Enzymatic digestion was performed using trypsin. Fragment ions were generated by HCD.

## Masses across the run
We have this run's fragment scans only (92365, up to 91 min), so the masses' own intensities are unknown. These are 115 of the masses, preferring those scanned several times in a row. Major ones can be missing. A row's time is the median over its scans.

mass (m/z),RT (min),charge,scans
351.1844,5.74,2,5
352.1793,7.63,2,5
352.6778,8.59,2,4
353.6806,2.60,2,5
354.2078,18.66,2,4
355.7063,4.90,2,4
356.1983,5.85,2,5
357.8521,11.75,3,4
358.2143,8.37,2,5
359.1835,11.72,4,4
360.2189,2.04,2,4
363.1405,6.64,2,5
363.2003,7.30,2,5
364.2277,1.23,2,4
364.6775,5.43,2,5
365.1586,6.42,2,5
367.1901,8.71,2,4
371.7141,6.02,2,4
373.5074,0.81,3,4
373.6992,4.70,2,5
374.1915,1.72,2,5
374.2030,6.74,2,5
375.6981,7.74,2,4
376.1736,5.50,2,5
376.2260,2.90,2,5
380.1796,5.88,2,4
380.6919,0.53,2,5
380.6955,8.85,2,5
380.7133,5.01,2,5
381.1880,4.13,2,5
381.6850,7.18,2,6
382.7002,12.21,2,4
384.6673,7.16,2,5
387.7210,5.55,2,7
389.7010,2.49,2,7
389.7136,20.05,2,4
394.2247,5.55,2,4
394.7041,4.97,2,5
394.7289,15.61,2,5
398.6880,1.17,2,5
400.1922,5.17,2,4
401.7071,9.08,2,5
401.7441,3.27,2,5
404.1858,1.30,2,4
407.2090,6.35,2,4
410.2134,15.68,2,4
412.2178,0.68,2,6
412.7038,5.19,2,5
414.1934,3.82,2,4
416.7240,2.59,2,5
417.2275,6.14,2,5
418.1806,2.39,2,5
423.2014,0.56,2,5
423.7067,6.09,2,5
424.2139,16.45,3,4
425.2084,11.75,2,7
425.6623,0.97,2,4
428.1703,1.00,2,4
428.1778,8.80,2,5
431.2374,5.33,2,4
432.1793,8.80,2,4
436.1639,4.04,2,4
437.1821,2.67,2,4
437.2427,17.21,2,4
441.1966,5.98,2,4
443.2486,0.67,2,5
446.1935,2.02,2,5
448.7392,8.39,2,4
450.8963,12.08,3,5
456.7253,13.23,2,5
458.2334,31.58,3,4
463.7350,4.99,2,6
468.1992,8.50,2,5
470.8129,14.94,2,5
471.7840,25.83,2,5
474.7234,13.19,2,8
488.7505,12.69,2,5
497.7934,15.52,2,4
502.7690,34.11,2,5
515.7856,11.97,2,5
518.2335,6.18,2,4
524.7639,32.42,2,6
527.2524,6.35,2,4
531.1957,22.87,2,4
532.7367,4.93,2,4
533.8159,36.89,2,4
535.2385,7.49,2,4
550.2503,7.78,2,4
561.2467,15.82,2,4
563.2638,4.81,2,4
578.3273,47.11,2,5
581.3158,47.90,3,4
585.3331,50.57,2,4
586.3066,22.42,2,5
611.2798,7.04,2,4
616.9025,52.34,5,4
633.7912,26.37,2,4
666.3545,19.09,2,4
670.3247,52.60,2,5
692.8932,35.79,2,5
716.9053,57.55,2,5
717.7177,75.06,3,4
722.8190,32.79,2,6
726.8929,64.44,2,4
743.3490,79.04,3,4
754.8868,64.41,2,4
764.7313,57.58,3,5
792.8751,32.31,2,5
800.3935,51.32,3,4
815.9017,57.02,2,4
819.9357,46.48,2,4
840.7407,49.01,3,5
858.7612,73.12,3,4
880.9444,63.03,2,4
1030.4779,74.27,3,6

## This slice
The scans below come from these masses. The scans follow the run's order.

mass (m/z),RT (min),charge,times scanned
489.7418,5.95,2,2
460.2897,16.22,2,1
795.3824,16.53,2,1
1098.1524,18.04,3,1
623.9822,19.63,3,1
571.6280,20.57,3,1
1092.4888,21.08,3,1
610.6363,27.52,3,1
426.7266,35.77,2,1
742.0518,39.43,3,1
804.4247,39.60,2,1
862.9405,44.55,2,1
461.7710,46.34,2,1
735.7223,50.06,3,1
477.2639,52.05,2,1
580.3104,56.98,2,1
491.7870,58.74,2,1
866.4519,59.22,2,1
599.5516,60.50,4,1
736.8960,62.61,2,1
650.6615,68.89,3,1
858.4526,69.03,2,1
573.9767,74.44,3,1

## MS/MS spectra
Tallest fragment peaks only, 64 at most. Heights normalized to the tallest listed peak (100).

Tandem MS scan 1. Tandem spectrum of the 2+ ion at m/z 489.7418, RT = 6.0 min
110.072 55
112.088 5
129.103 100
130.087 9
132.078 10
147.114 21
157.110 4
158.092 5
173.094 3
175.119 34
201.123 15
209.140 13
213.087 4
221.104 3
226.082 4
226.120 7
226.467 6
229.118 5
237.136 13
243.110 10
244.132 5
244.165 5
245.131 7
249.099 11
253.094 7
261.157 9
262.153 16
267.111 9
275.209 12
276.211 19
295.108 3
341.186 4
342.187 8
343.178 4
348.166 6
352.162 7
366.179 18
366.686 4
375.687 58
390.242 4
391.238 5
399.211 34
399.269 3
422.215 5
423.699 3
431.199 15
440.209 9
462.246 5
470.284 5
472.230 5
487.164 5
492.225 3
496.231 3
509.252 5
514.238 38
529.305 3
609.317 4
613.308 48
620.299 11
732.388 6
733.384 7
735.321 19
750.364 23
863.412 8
Identified fragments: 375.687 [y6++] | 110.072 [immonium H] | 613.308 [y5+] | 514.238 [y4+] | 175.119 [y1+] | 399.211 [y3+] | 750.364 [y6+] | 366.179 [b3+] | 262.153 [y2+] | 201.123 [a2+] | 431.199 [y7-H2O++] | 237.136 [int. HV] | 209.140 [int. HV-CO] | 249.099 [int. EH-H2O] | 267.111 [int. EH] | 440.209 [y7++] | 253.094 [int. DH] | 352.162 [int. HVD] | 348.166 [b3-H2O+] | 158.092 [y1-NH3+] | 112.088 [immonium R-NH3] | 229.118 [b2+] | 157.110 [y1-H2O+] | 366.686 [y6-H2O++] | 496.231 [y4-H2O+]
Proposed sequence: VEHVDHSR (firm, 99%)

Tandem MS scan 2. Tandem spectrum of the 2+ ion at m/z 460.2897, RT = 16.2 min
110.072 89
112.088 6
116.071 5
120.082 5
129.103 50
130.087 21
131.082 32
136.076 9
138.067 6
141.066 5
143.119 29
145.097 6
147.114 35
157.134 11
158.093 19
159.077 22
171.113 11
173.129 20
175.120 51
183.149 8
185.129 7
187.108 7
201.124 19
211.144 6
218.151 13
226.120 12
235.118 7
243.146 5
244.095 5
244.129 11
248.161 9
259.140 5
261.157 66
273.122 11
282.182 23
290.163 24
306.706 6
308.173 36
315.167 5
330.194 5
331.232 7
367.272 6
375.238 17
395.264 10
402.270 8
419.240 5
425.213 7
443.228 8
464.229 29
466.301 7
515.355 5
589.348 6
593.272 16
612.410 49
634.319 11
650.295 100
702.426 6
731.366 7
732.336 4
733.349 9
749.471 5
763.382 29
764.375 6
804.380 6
Identified fragments: 110.072 [immonium H] | 129.103 [y1-H2O+] | 612.410 [y6+] | 308.173 [b3+] | 147.114 [y1+] | 143.119 [a2+] | 290.163 [b3-H2O+] | 282.182 [int. PIA] | 130.087 [y1-NH3+] | 201.124 [y2-NH3+] | 375.238 [y7++] | 218.151 [y2+] | 171.113 [b2+] | 395.264 [int. PIAL] | 402.270 [y4+] | 466.301 [int. PIALA] | 331.232 [y3+] | 702.426 [b7+] | 589.348 [b6+] | 306.706 [y6++] | 749.471 [y7+] | 515.355 [y5+] | 419.240 [int. HPIA]
Proposed sequence: AVHPIALAK (firm, 99%)

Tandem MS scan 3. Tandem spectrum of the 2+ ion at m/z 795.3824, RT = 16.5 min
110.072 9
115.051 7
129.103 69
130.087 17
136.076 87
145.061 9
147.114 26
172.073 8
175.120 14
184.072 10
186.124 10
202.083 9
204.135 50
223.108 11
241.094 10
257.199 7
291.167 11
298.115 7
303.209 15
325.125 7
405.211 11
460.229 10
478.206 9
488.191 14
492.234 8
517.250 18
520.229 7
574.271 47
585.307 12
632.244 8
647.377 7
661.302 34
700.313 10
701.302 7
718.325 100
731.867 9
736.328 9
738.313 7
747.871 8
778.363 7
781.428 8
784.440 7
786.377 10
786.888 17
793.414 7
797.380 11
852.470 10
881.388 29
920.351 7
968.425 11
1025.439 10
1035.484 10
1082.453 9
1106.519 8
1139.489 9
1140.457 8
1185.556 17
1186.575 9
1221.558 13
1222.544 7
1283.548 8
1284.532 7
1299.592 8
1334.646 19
Identified fragments: 129.103 [y1-H2O+] | 204.135 [y2+] | 147.114 [y1+] | 1185.556 [b11+] | 130.087 [y1-NH3+] | 585.307 [b5+] | 291.167 [y3+] | 405.211 [y4+] | 186.124 [y2-H2O+] | 786.377 [precursor-H2O++] | 852.470 [b8+] | 781.428 [b7+] | 1299.592 [b12+] | 738.313 [y7+] | 520.229 [y5+]
Proposed sequence: IGREEPVASMDNSGK (firm, 99%)
Likely interfering peptide: KKLDATAEELSEEK (2+), giving 257.199 [b2+] | 492.234 [y4+] | 1035.484 [y9+] | 1106.519 [y10+] | 1221.558 [y11+] | 1334.646 [y12+]

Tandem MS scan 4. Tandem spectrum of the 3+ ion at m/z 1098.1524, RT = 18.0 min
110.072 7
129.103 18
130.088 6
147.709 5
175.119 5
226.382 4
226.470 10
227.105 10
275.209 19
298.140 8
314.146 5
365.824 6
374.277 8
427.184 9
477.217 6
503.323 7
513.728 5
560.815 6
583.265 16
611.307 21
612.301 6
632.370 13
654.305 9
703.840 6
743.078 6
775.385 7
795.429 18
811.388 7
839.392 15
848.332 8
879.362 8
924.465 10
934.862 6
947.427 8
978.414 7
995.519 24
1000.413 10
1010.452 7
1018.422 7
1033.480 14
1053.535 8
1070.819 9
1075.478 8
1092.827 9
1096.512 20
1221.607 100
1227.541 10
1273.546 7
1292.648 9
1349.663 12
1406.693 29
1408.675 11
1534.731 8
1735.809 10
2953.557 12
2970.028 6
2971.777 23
Identified fragments: 1221.607 [y10+] | 1406.693 [y13+] | 995.519 [y8+] | 611.307 [y10++] | 275.209 [y2+] | 129.103 [y1-H2O+] | 795.429 [y6+] | 583.265 [b5+] | 839.392 [b9+] | 632.370 [y5+] | 1349.663 [y12+] | 227.105 [int. PE] | 924.465 [y7+] | 1000.413 [b24++] | 1735.809 [y17+] | 654.305 [b6+] | 1292.648 [y11+] | 427.184 [int. PEAE] | 298.140 [int. APE] | 879.362 [b21++] | 1534.731 [y14+] | 374.277 [y3+] | 811.388 [y15++] | 503.323 [y4+] | 110.072 [immonium H] | 775.385 [b9-CH4SO+] | 934.862 [b22-NH3++] | 130.088 [y1-NH3+] | 703.840 [y13++] | 477.217 [b11++] | 314.146 [int. QGGA]
Proposed sequence: IGQHM(+15.99)AGGAGGASEGGSDGGSQGGAPEAEYEEVKK as its M+1 isotope (good, 90%); else IGQH(+15.99)MAGGAGGASEGGSDGGSQGGAPEAEYEEVKK as its M+1 isotope (speculative, 10%)

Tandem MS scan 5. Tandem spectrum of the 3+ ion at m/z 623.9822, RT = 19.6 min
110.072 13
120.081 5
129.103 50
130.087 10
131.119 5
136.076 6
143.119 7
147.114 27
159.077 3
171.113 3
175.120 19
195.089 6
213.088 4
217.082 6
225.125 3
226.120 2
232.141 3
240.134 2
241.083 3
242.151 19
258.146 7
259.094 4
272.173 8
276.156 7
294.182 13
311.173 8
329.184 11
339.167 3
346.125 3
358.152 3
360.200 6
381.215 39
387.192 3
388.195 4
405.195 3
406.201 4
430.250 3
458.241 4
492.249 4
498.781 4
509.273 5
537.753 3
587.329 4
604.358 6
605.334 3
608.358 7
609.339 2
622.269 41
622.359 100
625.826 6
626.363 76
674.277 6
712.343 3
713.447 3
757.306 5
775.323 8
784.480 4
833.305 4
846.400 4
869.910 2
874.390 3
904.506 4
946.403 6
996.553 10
Identified fragments: nothing assigned
Proposed sequence: no reliable match

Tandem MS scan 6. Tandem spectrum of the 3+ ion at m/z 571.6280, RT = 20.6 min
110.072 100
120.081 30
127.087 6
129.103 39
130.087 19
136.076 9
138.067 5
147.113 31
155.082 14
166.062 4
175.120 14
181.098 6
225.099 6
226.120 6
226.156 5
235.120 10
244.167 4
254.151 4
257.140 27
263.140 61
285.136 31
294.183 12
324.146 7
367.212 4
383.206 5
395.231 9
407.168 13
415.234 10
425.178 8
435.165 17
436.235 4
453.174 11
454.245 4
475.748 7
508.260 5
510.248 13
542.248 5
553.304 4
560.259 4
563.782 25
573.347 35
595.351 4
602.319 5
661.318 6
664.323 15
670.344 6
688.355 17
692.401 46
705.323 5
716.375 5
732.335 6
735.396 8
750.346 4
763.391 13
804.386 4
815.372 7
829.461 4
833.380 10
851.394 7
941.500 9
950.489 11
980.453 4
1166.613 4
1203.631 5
Identified fragments: 110.072 [immonium H] | 263.140 [y2+] | 285.136 [b2+] | 120.081 [immonium F] | 257.140 [a2+] | 688.355 [int. PHSHTK] | 664.323 [b7+] | 763.391 [b8+] | 510.248 [b5+] | 950.489 [y8+] | 735.396 [a8+] | 324.146 [b3-H2O+] | 475.748 [y8++] | 226.120 [int. GPA] | 1203.631 [y11+] | 602.319 [y11++] | 716.375 [y6+] | 254.151 [int. PGV] | 367.212 [int. HTK] | 454.245 [int. SHTK] | 560.259 [int. PHSHT]
Proposed sequence: HFGPAPGVPHSHTKPF (good, 85%)

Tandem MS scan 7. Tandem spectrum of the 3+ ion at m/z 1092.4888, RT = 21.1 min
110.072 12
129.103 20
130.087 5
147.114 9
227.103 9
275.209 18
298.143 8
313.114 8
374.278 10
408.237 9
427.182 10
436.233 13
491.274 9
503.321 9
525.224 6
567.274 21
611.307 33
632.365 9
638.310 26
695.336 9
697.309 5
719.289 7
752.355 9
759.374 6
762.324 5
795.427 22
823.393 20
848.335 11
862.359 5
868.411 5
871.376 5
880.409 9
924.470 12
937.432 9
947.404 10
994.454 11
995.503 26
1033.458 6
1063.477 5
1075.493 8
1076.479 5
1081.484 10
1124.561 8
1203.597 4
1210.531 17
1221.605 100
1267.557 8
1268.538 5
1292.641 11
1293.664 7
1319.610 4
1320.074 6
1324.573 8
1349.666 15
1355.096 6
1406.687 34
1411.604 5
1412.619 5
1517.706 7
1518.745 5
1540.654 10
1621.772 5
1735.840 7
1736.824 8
Identified fragments: 1221.605 [y10+] | 1406.687 [y13+] | 611.307 [y10++] | 638.310 [b6+] | 995.503 [y8+] | 795.427 [y6+] | 567.274 [b5+] | 823.393 [b9+] | 129.103 [y1-H2O+] | 275.209 [y2+] | 1349.666 [y12+] | 436.233 [b4+] | 110.072 [immonium H] | 924.470 [y7+] | 1292.641 [y11+] | 1540.654 [b18+] | 427.182 [int. PEAE] | 374.278 [y3+] | 632.365 [y5+] | 503.321 [y4+] | 147.114 [y1+] | 695.336 [b7+] | 937.432 [b11+] | 880.409 [b10+] | 227.103 [int. PE] | 752.355 [b8+] | 408.237 [a4+] | 1124.561 [y9+] | 298.143 [int. APE] | 1517.706 [y14-NH3+] | 719.289 [int. PEAEYE] | 1735.840 [y17+] | 1355.096 [y30++] | 130.087 [y1-NH3+] | 1411.604 [y31-H2O++] | 762.324 [b18-NH3++] | 871.376 [b21++] | 862.359 [b21-H2O++] | 1621.772 [y15+] | 868.411 [y17++] | 1203.597 [y10-H2O+]
Proposed sequence: IGQHMAGGAGGASEGGSDGGSQGGAPEAEYEEVKK (firm, 99%)

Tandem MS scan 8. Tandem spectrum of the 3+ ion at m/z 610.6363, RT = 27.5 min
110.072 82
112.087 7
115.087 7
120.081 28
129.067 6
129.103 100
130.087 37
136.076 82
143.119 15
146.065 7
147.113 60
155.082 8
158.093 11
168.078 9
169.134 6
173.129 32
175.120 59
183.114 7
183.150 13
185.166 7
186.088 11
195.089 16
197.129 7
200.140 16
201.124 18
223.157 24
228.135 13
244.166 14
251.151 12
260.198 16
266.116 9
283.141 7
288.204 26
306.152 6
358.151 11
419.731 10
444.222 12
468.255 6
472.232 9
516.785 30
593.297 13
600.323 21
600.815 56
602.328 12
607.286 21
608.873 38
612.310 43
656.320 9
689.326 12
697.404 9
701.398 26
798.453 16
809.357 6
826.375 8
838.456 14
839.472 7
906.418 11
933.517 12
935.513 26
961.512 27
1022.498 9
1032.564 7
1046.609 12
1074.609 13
Identified fragments: 110.072 [immonium H] | 136.076 [immonium Y] | 175.120 [y1+] | 288.204 [y2+] | 223.157 [a2+] | 689.326 [y6+] | 251.151 [b2+] | 158.093 [y1-NH3+] | 358.151 [int. YHG] | 112.087 [immonium R-NH3] | 809.357 [y7-NH3+]
Proposed sequence: HIVQIYSYHGNDDIR (tentative, 50%)

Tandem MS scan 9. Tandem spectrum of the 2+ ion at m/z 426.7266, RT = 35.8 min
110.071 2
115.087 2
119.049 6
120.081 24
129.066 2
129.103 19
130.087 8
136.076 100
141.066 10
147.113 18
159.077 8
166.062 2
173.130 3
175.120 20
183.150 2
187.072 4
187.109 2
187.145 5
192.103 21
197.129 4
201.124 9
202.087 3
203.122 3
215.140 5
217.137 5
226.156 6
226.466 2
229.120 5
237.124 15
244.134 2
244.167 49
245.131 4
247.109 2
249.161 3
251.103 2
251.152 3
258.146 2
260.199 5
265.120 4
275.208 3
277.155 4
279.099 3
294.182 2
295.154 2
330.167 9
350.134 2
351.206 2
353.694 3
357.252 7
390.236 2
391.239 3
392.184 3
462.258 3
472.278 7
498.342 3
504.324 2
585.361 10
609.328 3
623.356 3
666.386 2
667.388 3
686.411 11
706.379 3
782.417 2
Identified fragments: 136.076 [immonium Y] | 129.103 [y1-H2O+] | 147.113 [y1+] | 130.087 [y1-NH3+] | 159.077 [a2+] | 187.072 [b2+] | 392.184 [int. DYI] | 275.208 [y2+] | 390.236 [y3+] | 666.386 [y5+] | 350.134 [b3+]
Proposed sequence: ADYIDKK (speculative, 35%)

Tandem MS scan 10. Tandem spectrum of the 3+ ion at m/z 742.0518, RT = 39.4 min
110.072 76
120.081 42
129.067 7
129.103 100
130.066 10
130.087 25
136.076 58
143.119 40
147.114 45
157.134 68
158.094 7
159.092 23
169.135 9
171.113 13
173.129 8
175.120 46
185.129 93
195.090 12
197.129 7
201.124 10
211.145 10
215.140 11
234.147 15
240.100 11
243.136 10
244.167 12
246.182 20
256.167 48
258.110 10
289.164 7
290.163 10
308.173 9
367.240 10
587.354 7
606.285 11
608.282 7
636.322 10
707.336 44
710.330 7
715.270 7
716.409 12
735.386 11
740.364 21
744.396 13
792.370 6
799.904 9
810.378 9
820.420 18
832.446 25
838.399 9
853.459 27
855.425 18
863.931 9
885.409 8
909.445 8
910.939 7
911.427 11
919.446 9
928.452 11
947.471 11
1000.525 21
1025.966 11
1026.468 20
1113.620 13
Identified fragments: 129.103 [y1-H2O+] | 185.129 [b2+] | 110.072 [immonium H] | 157.134 [a2+] | 256.167 [b3+] | 147.114 [y1+] | 120.081 [immonium F] | 853.459 [y7+] | 130.087 [y1-NH3+] | 1000.525 [y8+] | 246.182 [y2+] | 855.425 [y14-NH3++] | 1113.620 [y9+] | 215.140 [int. LE-CO] | 240.100 [int. EQ-H2O] | 735.386 [y12++] | 928.452 [y15++] | 243.136 [int. LE] | 258.110 [int. EQ] | 919.446 [y15-H2O++] | 799.904 [y13++] | 863.931 [y14++] | 173.129 [y3++] | 587.354 [y5+]
Proposed sequence: IAALEQENNQLFHENQVVK (firm, 99%)
Likely interfering peptide: GIHSDVSNVVHGDEFEYKDPVDSSISK (4+), giving 171.113 [b2+] | 234.147 [y2+] | 308.173 [b3+] | 636.322 [y6+] | 810.378 [b8+] | 832.446 [y8+] | 909.445 [b9+] | 947.471 [y9+]

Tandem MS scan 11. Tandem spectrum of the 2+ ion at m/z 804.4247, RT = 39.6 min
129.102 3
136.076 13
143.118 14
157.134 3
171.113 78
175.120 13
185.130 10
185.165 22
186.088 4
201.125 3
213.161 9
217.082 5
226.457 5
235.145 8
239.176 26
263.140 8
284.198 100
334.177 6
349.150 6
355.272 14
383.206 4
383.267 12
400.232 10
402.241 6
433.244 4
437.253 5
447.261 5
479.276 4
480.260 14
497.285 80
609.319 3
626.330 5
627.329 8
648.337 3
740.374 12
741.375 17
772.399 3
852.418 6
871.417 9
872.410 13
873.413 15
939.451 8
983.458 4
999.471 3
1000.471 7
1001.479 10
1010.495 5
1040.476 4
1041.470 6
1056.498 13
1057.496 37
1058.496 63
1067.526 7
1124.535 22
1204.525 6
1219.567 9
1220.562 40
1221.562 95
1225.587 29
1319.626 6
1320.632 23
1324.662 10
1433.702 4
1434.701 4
Identified fragments: 284.198 [b3+] | 171.113 [b2+] | 1225.587 [y13+] | 1124.535 [y12+] | 143.118 [a2+] | 355.272 [a4+] | 175.120 [y1+] | 383.267 [b4+] | 1324.662 [y14+] | 939.451 [y9+] | 1067.526 [y11+] | 349.150 [int. SGFG] | 852.418 [y8+] | 1010.495 [y10+] | 186.088 [int. GGA] | 648.337 [y6+]
Proposed sequence: VAIVTGGASGFGESTVR (firm, 99%)

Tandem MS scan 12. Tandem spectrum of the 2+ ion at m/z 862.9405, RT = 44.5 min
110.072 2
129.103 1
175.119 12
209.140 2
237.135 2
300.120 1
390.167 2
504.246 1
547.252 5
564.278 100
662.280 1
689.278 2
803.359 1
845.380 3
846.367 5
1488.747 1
Identified fragments: 175.119 [y1+] | 110.072 [immonium H] | 209.140 [a2+] | 237.135 [b2+] | 1488.747 [y15+]
Proposed sequence: HVDFSLTSPLGGGQPGR (tentative, 60%)

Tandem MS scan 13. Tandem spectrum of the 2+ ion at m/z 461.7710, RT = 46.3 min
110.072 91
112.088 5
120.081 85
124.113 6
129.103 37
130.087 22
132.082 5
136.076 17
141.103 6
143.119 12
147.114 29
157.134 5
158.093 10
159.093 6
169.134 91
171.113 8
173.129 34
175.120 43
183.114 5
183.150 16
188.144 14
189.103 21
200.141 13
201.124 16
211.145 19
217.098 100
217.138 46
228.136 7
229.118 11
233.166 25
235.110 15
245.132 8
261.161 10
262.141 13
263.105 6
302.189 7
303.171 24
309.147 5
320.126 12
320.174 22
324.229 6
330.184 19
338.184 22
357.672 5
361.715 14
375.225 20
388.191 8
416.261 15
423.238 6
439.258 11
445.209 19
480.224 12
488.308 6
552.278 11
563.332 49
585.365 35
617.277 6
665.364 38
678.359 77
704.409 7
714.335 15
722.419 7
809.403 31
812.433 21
Identified fragments: 110.072 [immonium H] | 129.103 [y1-H2O+] | 585.365 [y5+] | 173.129 [a2+] | 147.114 [y1+] | 130.087 [y1-NH3+] | 338.184 [b3+] | 320.174 [b3-H2O+] | 375.225 [y3+] | 201.124 [b2+] | 361.715 [y6++] | 262.141 [y2+] | 439.258 [int. PILD] | 704.409 [y6-H2O+] | 722.419 [y6+] | 324.229 [int. PIL] | 488.308 [y4+] | 183.114 [b2-H2O+]
Proposed sequence: SLHPILDK (firm, 99%)

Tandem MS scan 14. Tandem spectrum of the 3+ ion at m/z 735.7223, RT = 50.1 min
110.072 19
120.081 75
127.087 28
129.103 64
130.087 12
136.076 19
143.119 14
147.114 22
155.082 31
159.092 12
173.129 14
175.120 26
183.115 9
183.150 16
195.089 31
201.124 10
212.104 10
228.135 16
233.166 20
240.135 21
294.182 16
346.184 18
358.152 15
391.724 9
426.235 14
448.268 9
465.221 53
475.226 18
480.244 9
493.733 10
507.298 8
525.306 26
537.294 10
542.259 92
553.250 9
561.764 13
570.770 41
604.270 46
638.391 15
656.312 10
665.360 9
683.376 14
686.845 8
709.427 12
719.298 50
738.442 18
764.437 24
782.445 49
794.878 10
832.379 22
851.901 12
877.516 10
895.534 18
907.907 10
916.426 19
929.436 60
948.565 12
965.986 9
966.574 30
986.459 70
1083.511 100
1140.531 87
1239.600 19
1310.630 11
Identified fragments: 1083.511 [y10+] | 542.259 [y10++] | 1140.531 [y11+] | 986.459 [y9+] | 929.436 [y8+] | 465.221 [y8++] | 719.298 [y6+] | 782.445 [b8+] | 604.270 [y5+] | 570.770 [y11++] | 155.082 [int. GP] | 966.574 [b10+] | 127.087 [int. GP-CO] | 525.306 [int. PSIGAV] | 175.120 [y1+] | 764.437 [b8-H2O+] | 832.379 [y7+] | 240.135 [b2-H2O+] | 1239.600 [y12+] | 346.184 [y3+] | 895.534 [b9+] | 475.226 [y4+] | 228.135 [int. GAV] | 683.376 [b7+] | 426.235 [int. PSIGA] | 173.129 [int. SI-CO] | 561.764 [y11-H2O++] | 948.565 [b10-H2O+] | 1310.630 [y13+] | 212.104 [int. GPG] | 877.516 [b9-H2O+] | 201.124 [int. SI] | 493.733 [y9++] | 183.115 [int. SI-H2O] | 480.244 [int. PGPLD] | 448.268 [b9++] | 665.360 [b7-H2O+] | 391.724 [b8++]
Proposed sequence: EKPSIGAVIAVGPGPLDEEGNR (firm, 99%)

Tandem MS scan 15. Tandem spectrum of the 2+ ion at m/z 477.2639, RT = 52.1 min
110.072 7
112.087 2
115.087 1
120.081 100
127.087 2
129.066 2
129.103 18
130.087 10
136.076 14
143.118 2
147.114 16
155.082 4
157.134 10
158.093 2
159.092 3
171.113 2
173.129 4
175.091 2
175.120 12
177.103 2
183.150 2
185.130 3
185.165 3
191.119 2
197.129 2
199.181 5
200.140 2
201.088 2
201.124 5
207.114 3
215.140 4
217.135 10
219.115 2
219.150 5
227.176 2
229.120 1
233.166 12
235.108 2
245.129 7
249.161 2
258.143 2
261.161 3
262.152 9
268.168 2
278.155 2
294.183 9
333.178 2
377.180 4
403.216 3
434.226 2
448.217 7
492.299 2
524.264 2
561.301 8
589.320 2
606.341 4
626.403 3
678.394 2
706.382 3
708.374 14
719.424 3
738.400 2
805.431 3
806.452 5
Identified fragments: 120.081 [immonium F] | 175.120 [y1+] | 806.452 [y7+] | 606.341 [y5+] | 719.424 [y6+] | 207.114 [a2+] | 158.093 [y1-NH3+] | 235.108 [b2+] | 492.299 [y4+] | 589.320 [y5-NH3+] | 112.087 [immonium R-NH3]
Proposed sequence: FSINFGIR (firm, 98%)

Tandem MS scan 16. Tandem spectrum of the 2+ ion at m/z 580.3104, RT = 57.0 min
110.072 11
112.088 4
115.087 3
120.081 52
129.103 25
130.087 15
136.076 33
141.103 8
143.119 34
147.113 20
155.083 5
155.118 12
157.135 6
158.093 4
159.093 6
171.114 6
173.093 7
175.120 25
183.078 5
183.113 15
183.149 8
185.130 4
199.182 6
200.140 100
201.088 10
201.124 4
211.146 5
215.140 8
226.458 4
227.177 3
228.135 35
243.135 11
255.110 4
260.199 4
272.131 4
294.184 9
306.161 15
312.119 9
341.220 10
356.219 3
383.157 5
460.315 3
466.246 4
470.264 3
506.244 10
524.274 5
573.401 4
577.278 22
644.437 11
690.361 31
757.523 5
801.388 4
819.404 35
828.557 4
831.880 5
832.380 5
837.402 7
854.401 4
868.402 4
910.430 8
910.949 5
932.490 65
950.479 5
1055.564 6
Identified fragments: 200.140 [a2+] | 932.490 [y8+] | 228.135 [b2+] | 819.404 [y7+] | 690.361 [y6+] | 175.120 [y1+] | 577.278 [y5+] | 306.161 [y2+] | 243.135 [int. LE] | 506.244 [y4+] | 341.220 [b3+] | 215.140 [int. LE-CO] | 157.135 [int. LA-CO] | 199.182 [int. IL-CO] | 185.130 [int. LA] | 801.388 [y7-H2O+] | 158.093 [y1-NH3+] | 112.088 [immonium R-NH3] | 470.264 [b4+] | 356.219 [int. ILE] | 227.177 [int. IL]
Proposed sequence: NILELAAEMR (firm, 99%)
Likely interfering peptide: EAEAIALSILK (2+), giving 147.113 [y1+] | 201.088 [b2+] | 260.199 [y2+] | 460.315 [y4+] | 573.401 [y5+] | 644.437 [y6+] | 757.523 [y7+] | 828.557 [y8+]

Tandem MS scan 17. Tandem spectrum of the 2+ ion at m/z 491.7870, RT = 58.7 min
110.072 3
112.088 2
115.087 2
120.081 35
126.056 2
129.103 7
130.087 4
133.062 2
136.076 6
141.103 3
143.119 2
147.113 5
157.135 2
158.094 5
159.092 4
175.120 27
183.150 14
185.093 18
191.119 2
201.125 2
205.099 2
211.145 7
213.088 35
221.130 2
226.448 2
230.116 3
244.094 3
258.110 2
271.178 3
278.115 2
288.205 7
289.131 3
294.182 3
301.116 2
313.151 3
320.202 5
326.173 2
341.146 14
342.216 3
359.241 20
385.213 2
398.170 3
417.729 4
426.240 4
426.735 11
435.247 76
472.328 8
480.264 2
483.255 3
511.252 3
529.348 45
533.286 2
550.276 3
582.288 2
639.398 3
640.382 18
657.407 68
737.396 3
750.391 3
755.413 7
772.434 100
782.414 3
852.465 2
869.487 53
Identified fragments: 772.434 [y7+] | 435.247 [y8++] | 657.407 [y6+] | 869.487 [y8+] | 529.348 [y5+] | 213.088 [int. PD] | 175.120 [y1+] | 359.241 [y3+] | 185.093 [int. PD-CO] | 640.382 [y6-NH3+] | 341.146 [int. PDQ] | 183.150 [a2+] | 426.735 [y8-NH3++] | 472.328 [y4+] | 211.145 [b2+] | 288.205 [y2+] | 755.413 [y7-NH3+] | 158.094 [y1-NH3+] | 426.240 [y8-H2O++] | 483.255 [a5+] | 398.170 [int. PDQG] | 342.216 [y3-NH3+] | 271.178 [y2-NH3+] | 511.252 [b5+] | 244.094 [int. DQ] | 301.116 [int. DQG] | 326.173 [b3+] | 112.088 [immonium R-NH3] | 582.288 [int. PDQGIA] | 852.465 [y8-NH3+]
Proposed sequence: IPDQGIALR (firm, 99%)

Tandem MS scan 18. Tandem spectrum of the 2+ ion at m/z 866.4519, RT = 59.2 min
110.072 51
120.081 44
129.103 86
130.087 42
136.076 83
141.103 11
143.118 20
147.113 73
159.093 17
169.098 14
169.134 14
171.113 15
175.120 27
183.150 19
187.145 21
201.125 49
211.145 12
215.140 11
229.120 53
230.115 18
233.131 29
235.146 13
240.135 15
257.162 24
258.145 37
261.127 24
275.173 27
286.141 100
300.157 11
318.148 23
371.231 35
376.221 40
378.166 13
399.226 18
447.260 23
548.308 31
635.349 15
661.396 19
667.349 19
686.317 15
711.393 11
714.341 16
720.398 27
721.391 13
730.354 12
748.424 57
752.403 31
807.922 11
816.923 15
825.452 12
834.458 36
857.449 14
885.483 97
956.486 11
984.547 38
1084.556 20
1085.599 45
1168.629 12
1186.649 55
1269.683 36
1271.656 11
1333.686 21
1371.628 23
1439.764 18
Identified fragments: 286.141 [b3+] | 885.483 [y8+] | 129.103 [y1-H2O+] | 147.113 [y1+] | 748.424 [y7+] | 1186.649 [y11+] | 229.120 [b2+] | 110.072 [immonium H] | 201.125 [a2+] | 1085.599 [y10+] | 130.087 [y1-NH3+] | 376.221 [y3+] | 984.547 [y9+] | 258.145 [a3+] | 834.458 [precursor-CH4SO++] | 1269.683 [y12-CH4SO+] | 371.231 [a4+] | 752.403 [y14++] | 548.308 [y5+] | 233.131 [int. LM(+15.99)-CO] | 275.173 [y2+] | 720.398 [y14-CH4SO++] | 257.162 [y2-H2O+] | 261.127 [int. LM(+15.99)] | 447.260 [y4+] | 318.148 [int. GLM(+15.99)] | 187.145 [int. LT-CO] | 1333.686 [y12+] | 143.118 [int. GL-CO] | 661.396 [y6+] | 667.349 [y12++] | 230.115 [int. TQ] | 399.226 [b4+] | 816.923 [y15++] | 171.113 [int. GL] | 635.349 [y12-CH4SO++] | 857.449 [precursor-H2O++] | 730.354 [b7-H2O+] | 1168.629 [y11-H2O+] | 300.157 [int. EGL] | 807.922 [y15-H2O++] | 215.140 [int. LT]
Proposed sequence: VEGLM(+15.99)TTVHSLTATQK (tentative, 50%); else VEGLM(+15.99)TTVHSITATQK (tentative, 50%)

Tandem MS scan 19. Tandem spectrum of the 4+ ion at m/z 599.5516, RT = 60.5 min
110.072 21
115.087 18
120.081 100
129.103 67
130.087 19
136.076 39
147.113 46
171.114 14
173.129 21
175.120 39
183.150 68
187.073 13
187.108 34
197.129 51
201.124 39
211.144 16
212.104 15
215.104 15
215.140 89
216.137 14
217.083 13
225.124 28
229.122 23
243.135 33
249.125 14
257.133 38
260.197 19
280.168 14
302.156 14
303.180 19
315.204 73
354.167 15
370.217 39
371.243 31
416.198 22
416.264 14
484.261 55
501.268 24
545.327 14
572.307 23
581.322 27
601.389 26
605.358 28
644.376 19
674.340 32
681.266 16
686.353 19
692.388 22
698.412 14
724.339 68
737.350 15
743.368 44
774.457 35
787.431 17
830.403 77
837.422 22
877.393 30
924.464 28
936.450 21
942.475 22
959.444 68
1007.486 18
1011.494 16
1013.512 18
Identified fragments: 120.081 [immonium F] | 175.120 [y1+] | 371.243 [y3+] | 605.358 [y5+] | 924.464 [b8-H2O+] | 581.322 [b5-H2O+] | 942.475 [b8+] | 692.388 [y6+] | 110.072 [immonium H] | 936.450 [y8+] | 303.180 [y5++] | 1007.486 [y9+] | 1013.512 [b9+] | 1011.494 [y18-NH3++] | 698.412 [b6+]
Proposed sequence: KIDELVEDAVEFADESPHPVR (good, 90%)

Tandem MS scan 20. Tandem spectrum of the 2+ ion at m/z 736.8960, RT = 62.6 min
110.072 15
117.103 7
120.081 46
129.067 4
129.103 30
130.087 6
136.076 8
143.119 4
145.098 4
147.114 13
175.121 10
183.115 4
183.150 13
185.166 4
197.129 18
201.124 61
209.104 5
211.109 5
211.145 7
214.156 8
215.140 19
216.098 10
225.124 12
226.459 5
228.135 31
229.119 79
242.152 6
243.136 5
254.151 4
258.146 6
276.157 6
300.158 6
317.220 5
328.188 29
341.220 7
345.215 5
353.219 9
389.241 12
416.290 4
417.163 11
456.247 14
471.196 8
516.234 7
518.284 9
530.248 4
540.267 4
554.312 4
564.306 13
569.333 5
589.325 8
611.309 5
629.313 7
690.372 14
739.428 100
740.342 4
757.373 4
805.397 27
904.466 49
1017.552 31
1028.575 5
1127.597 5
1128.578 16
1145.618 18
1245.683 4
Identified fragments: 229.119 [b2+] | 201.124 [a2+] | 904.466 [y8+] | 228.135 [int. VQ] | 1017.552 [y9+] | 129.103 [y1-H2O+] | 328.188 [b3+] | 805.397 [y7+] | 215.140 [int. EI-CO] | 1145.618 [y10+] | 1128.578 [y10-NH3+] | 690.372 [y6+] | 456.247 [b4+] | 564.306 [y10-H2O++] | 147.114 [y1+] | 225.124 [int. EI-H2O] | 389.241 [y3+] | 417.163 [int. DTAE] | 518.284 [y4+] | 589.325 [y5+] | 214.156 [int. QI-CO] | 341.220 [int. LVQ] | 242.152 [int. QI] | 276.157 [y2+] | 130.087 [y1-NH3+] | 258.146 [y2-H2O+] | 211.109 [b2-H2O+] | 243.136 [int. EI] | 569.333 [b5+] | 1127.597 [y10-H2O+]
Proposed sequence: DLVQIVDTAEIEK (firm, 99%)

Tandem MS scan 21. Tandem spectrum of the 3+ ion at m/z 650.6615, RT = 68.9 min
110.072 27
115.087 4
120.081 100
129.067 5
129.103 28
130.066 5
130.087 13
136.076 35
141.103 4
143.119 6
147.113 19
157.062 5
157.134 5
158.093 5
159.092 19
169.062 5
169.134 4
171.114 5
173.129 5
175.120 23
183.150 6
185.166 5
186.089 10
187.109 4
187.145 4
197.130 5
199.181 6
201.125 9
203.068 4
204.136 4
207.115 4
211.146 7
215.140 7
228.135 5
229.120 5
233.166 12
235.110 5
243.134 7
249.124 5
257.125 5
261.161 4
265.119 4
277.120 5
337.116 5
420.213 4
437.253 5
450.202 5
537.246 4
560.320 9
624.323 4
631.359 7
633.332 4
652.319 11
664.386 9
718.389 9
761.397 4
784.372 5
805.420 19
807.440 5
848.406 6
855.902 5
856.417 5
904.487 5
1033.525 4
Identified fragments: 120.081 [immonium F] | 175.120 [y1+] | 805.420 [y8+] | 159.092 [immonium W] | 186.089 [b2+] | 718.389 [y7+] | 560.320 [y5+] | 631.359 [y6+] | 904.487 [y9+] | 169.062 [b2-NH3+] | 257.125 [b3+] | 158.093 [a2+] | 624.323 [b6-NH3+] | 1033.525 [y10+]
Proposed sequence: GQAWVVFEEVSSASNALR (firm, 99%)

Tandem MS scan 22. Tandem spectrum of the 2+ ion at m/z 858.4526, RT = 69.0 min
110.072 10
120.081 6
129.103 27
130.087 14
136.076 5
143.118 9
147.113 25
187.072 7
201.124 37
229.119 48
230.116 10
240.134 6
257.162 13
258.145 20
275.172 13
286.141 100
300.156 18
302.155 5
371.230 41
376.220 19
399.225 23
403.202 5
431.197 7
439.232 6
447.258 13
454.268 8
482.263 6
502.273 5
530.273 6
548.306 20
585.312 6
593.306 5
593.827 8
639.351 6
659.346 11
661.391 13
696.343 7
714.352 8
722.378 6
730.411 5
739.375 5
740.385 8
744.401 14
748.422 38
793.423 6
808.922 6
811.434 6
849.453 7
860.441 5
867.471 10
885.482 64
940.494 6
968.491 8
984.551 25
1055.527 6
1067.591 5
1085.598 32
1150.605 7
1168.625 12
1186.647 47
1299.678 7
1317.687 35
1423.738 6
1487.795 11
Identified fragments: 286.141 [b3+] | 885.482 [y8+] | 229.119 [b2+] | 1186.647 [y11+] | 371.230 [a4+] | 748.422 [y7+] | 201.124 [a2+] | 1317.687 [y12+] | 1085.598 [y10+] | 129.103 [y1-H2O+] | 984.551 [y9+] | 147.113 [y1+] | 399.225 [b4+] | 548.306 [y5+] | 258.145 [a3+] | 376.220 [y3+] | 300.156 [int. EGL] | 130.087 [y1-NH3+] | 744.401 [y14++] | 661.391 [y6+] | 275.172 [y2+] | 257.162 [y2-H2O+] | 447.258 [y4+] | 1487.795 [y14+] | 659.346 [y12++] | 110.072 [immonium H] | 230.116 [int. TQ] | 867.471 [y8-H2O+] | 593.827 [y11++] | 968.491 [b9+] | 714.352 [b7-H2O+] | 187.072 [int. EG] | 1299.678 [y12-H2O+] | 849.453 [precursor-H2O++] | 431.197 [int. EGLM] | 1150.605 [b11-H2O+] | 808.922 [y15++] | 1055.527 [b10+] | 940.494 [a9+] | 585.312 [y11-NH3++] | 439.232 [int. TTVH] | 1423.738 [b14-H2O+] | 730.411 [y7-H2O+] | 302.155 [int. GLM] | 403.202 [int. GLMT] | 1067.591 [y10-H2O+]
Proposed sequence: VEGLMTTVHSLTATQK (tentative, 50%); else VEGLMTTVHSITATQK (tentative, 50%)

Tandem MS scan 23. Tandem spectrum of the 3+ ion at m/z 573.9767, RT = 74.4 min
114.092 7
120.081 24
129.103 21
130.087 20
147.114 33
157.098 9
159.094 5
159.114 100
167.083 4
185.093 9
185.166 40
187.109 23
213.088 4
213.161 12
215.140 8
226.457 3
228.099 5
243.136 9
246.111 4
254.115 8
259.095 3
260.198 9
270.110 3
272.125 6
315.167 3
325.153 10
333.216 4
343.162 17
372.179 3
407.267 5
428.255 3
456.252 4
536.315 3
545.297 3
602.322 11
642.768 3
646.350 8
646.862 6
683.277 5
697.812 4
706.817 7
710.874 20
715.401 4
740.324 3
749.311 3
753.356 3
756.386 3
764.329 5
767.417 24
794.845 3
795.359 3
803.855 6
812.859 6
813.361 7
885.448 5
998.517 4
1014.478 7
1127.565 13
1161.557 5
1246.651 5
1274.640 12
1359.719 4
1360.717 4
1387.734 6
Identified fragments: 159.114 [a2+] | 185.166 [int. VI-CO] | 147.114 [y1+] | 120.081 [immonium F] | 767.417 [y12++] | 187.109 [b2+] | 129.103 [y1-H2O+] | 130.087 [y1-NH3+] | 710.874 [y11++] | 213.161 [int. VI] | 243.136 [int. IE] | 260.198 [y2+] | 646.350 [y10++] | 215.140 [int. IE-CO] | 407.267 [y3+] | 372.179 [int. IEE] | 259.095 [int. EE] | 536.315 [y4+]
Proposed sequence: SVIEELDRIEEFLK (firm, 99%)

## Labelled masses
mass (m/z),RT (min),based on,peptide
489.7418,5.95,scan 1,VEHVDHSR
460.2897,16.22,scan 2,AVHPIALAK
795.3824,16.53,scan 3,IGREEPVASMDNSGK
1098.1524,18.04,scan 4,IGQHM(+15.99)AGGAGGASEGGSDGGSQGGAPEAEYEEVKK as its M+1 isotope (site uncertain)
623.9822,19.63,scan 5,unlabelled
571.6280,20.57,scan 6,HFGPAPGVPHSHTKPF
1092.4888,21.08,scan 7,IGQHMAGGAGGASEGGSDGGSQGGAPEAEYEEVKK
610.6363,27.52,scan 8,HIVQIYSYHGNDDIR (only a guess)
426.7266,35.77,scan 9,ADYIDKK (only a guess)
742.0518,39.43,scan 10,IAALEQENNQLFHENQVVK
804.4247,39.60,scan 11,VAIVTGGASGFGESTVR
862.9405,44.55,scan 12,HVDFSLTSPLGGGQPGR (uncertain)
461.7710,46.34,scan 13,SLHPILDK
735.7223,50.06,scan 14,EKPSIGAVIAVGPGPLDEEGNR
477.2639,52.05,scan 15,FSINFGIR
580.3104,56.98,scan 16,NILELAAEMR
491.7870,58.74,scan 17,IPDQGIALR
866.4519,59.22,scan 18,VEGLM(+15.99)TTVHSLTATQK (I or L uncertain)
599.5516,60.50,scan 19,KIDELVEDAVEFADESPHPVR
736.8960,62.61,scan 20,DLVQIVDTAEIEK
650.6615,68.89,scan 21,GQAWVVFEEVSSASNALR
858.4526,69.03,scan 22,VEGLMTTVHSLTATQK (I or L uncertain)
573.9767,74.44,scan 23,SVIEELDRIEEFLK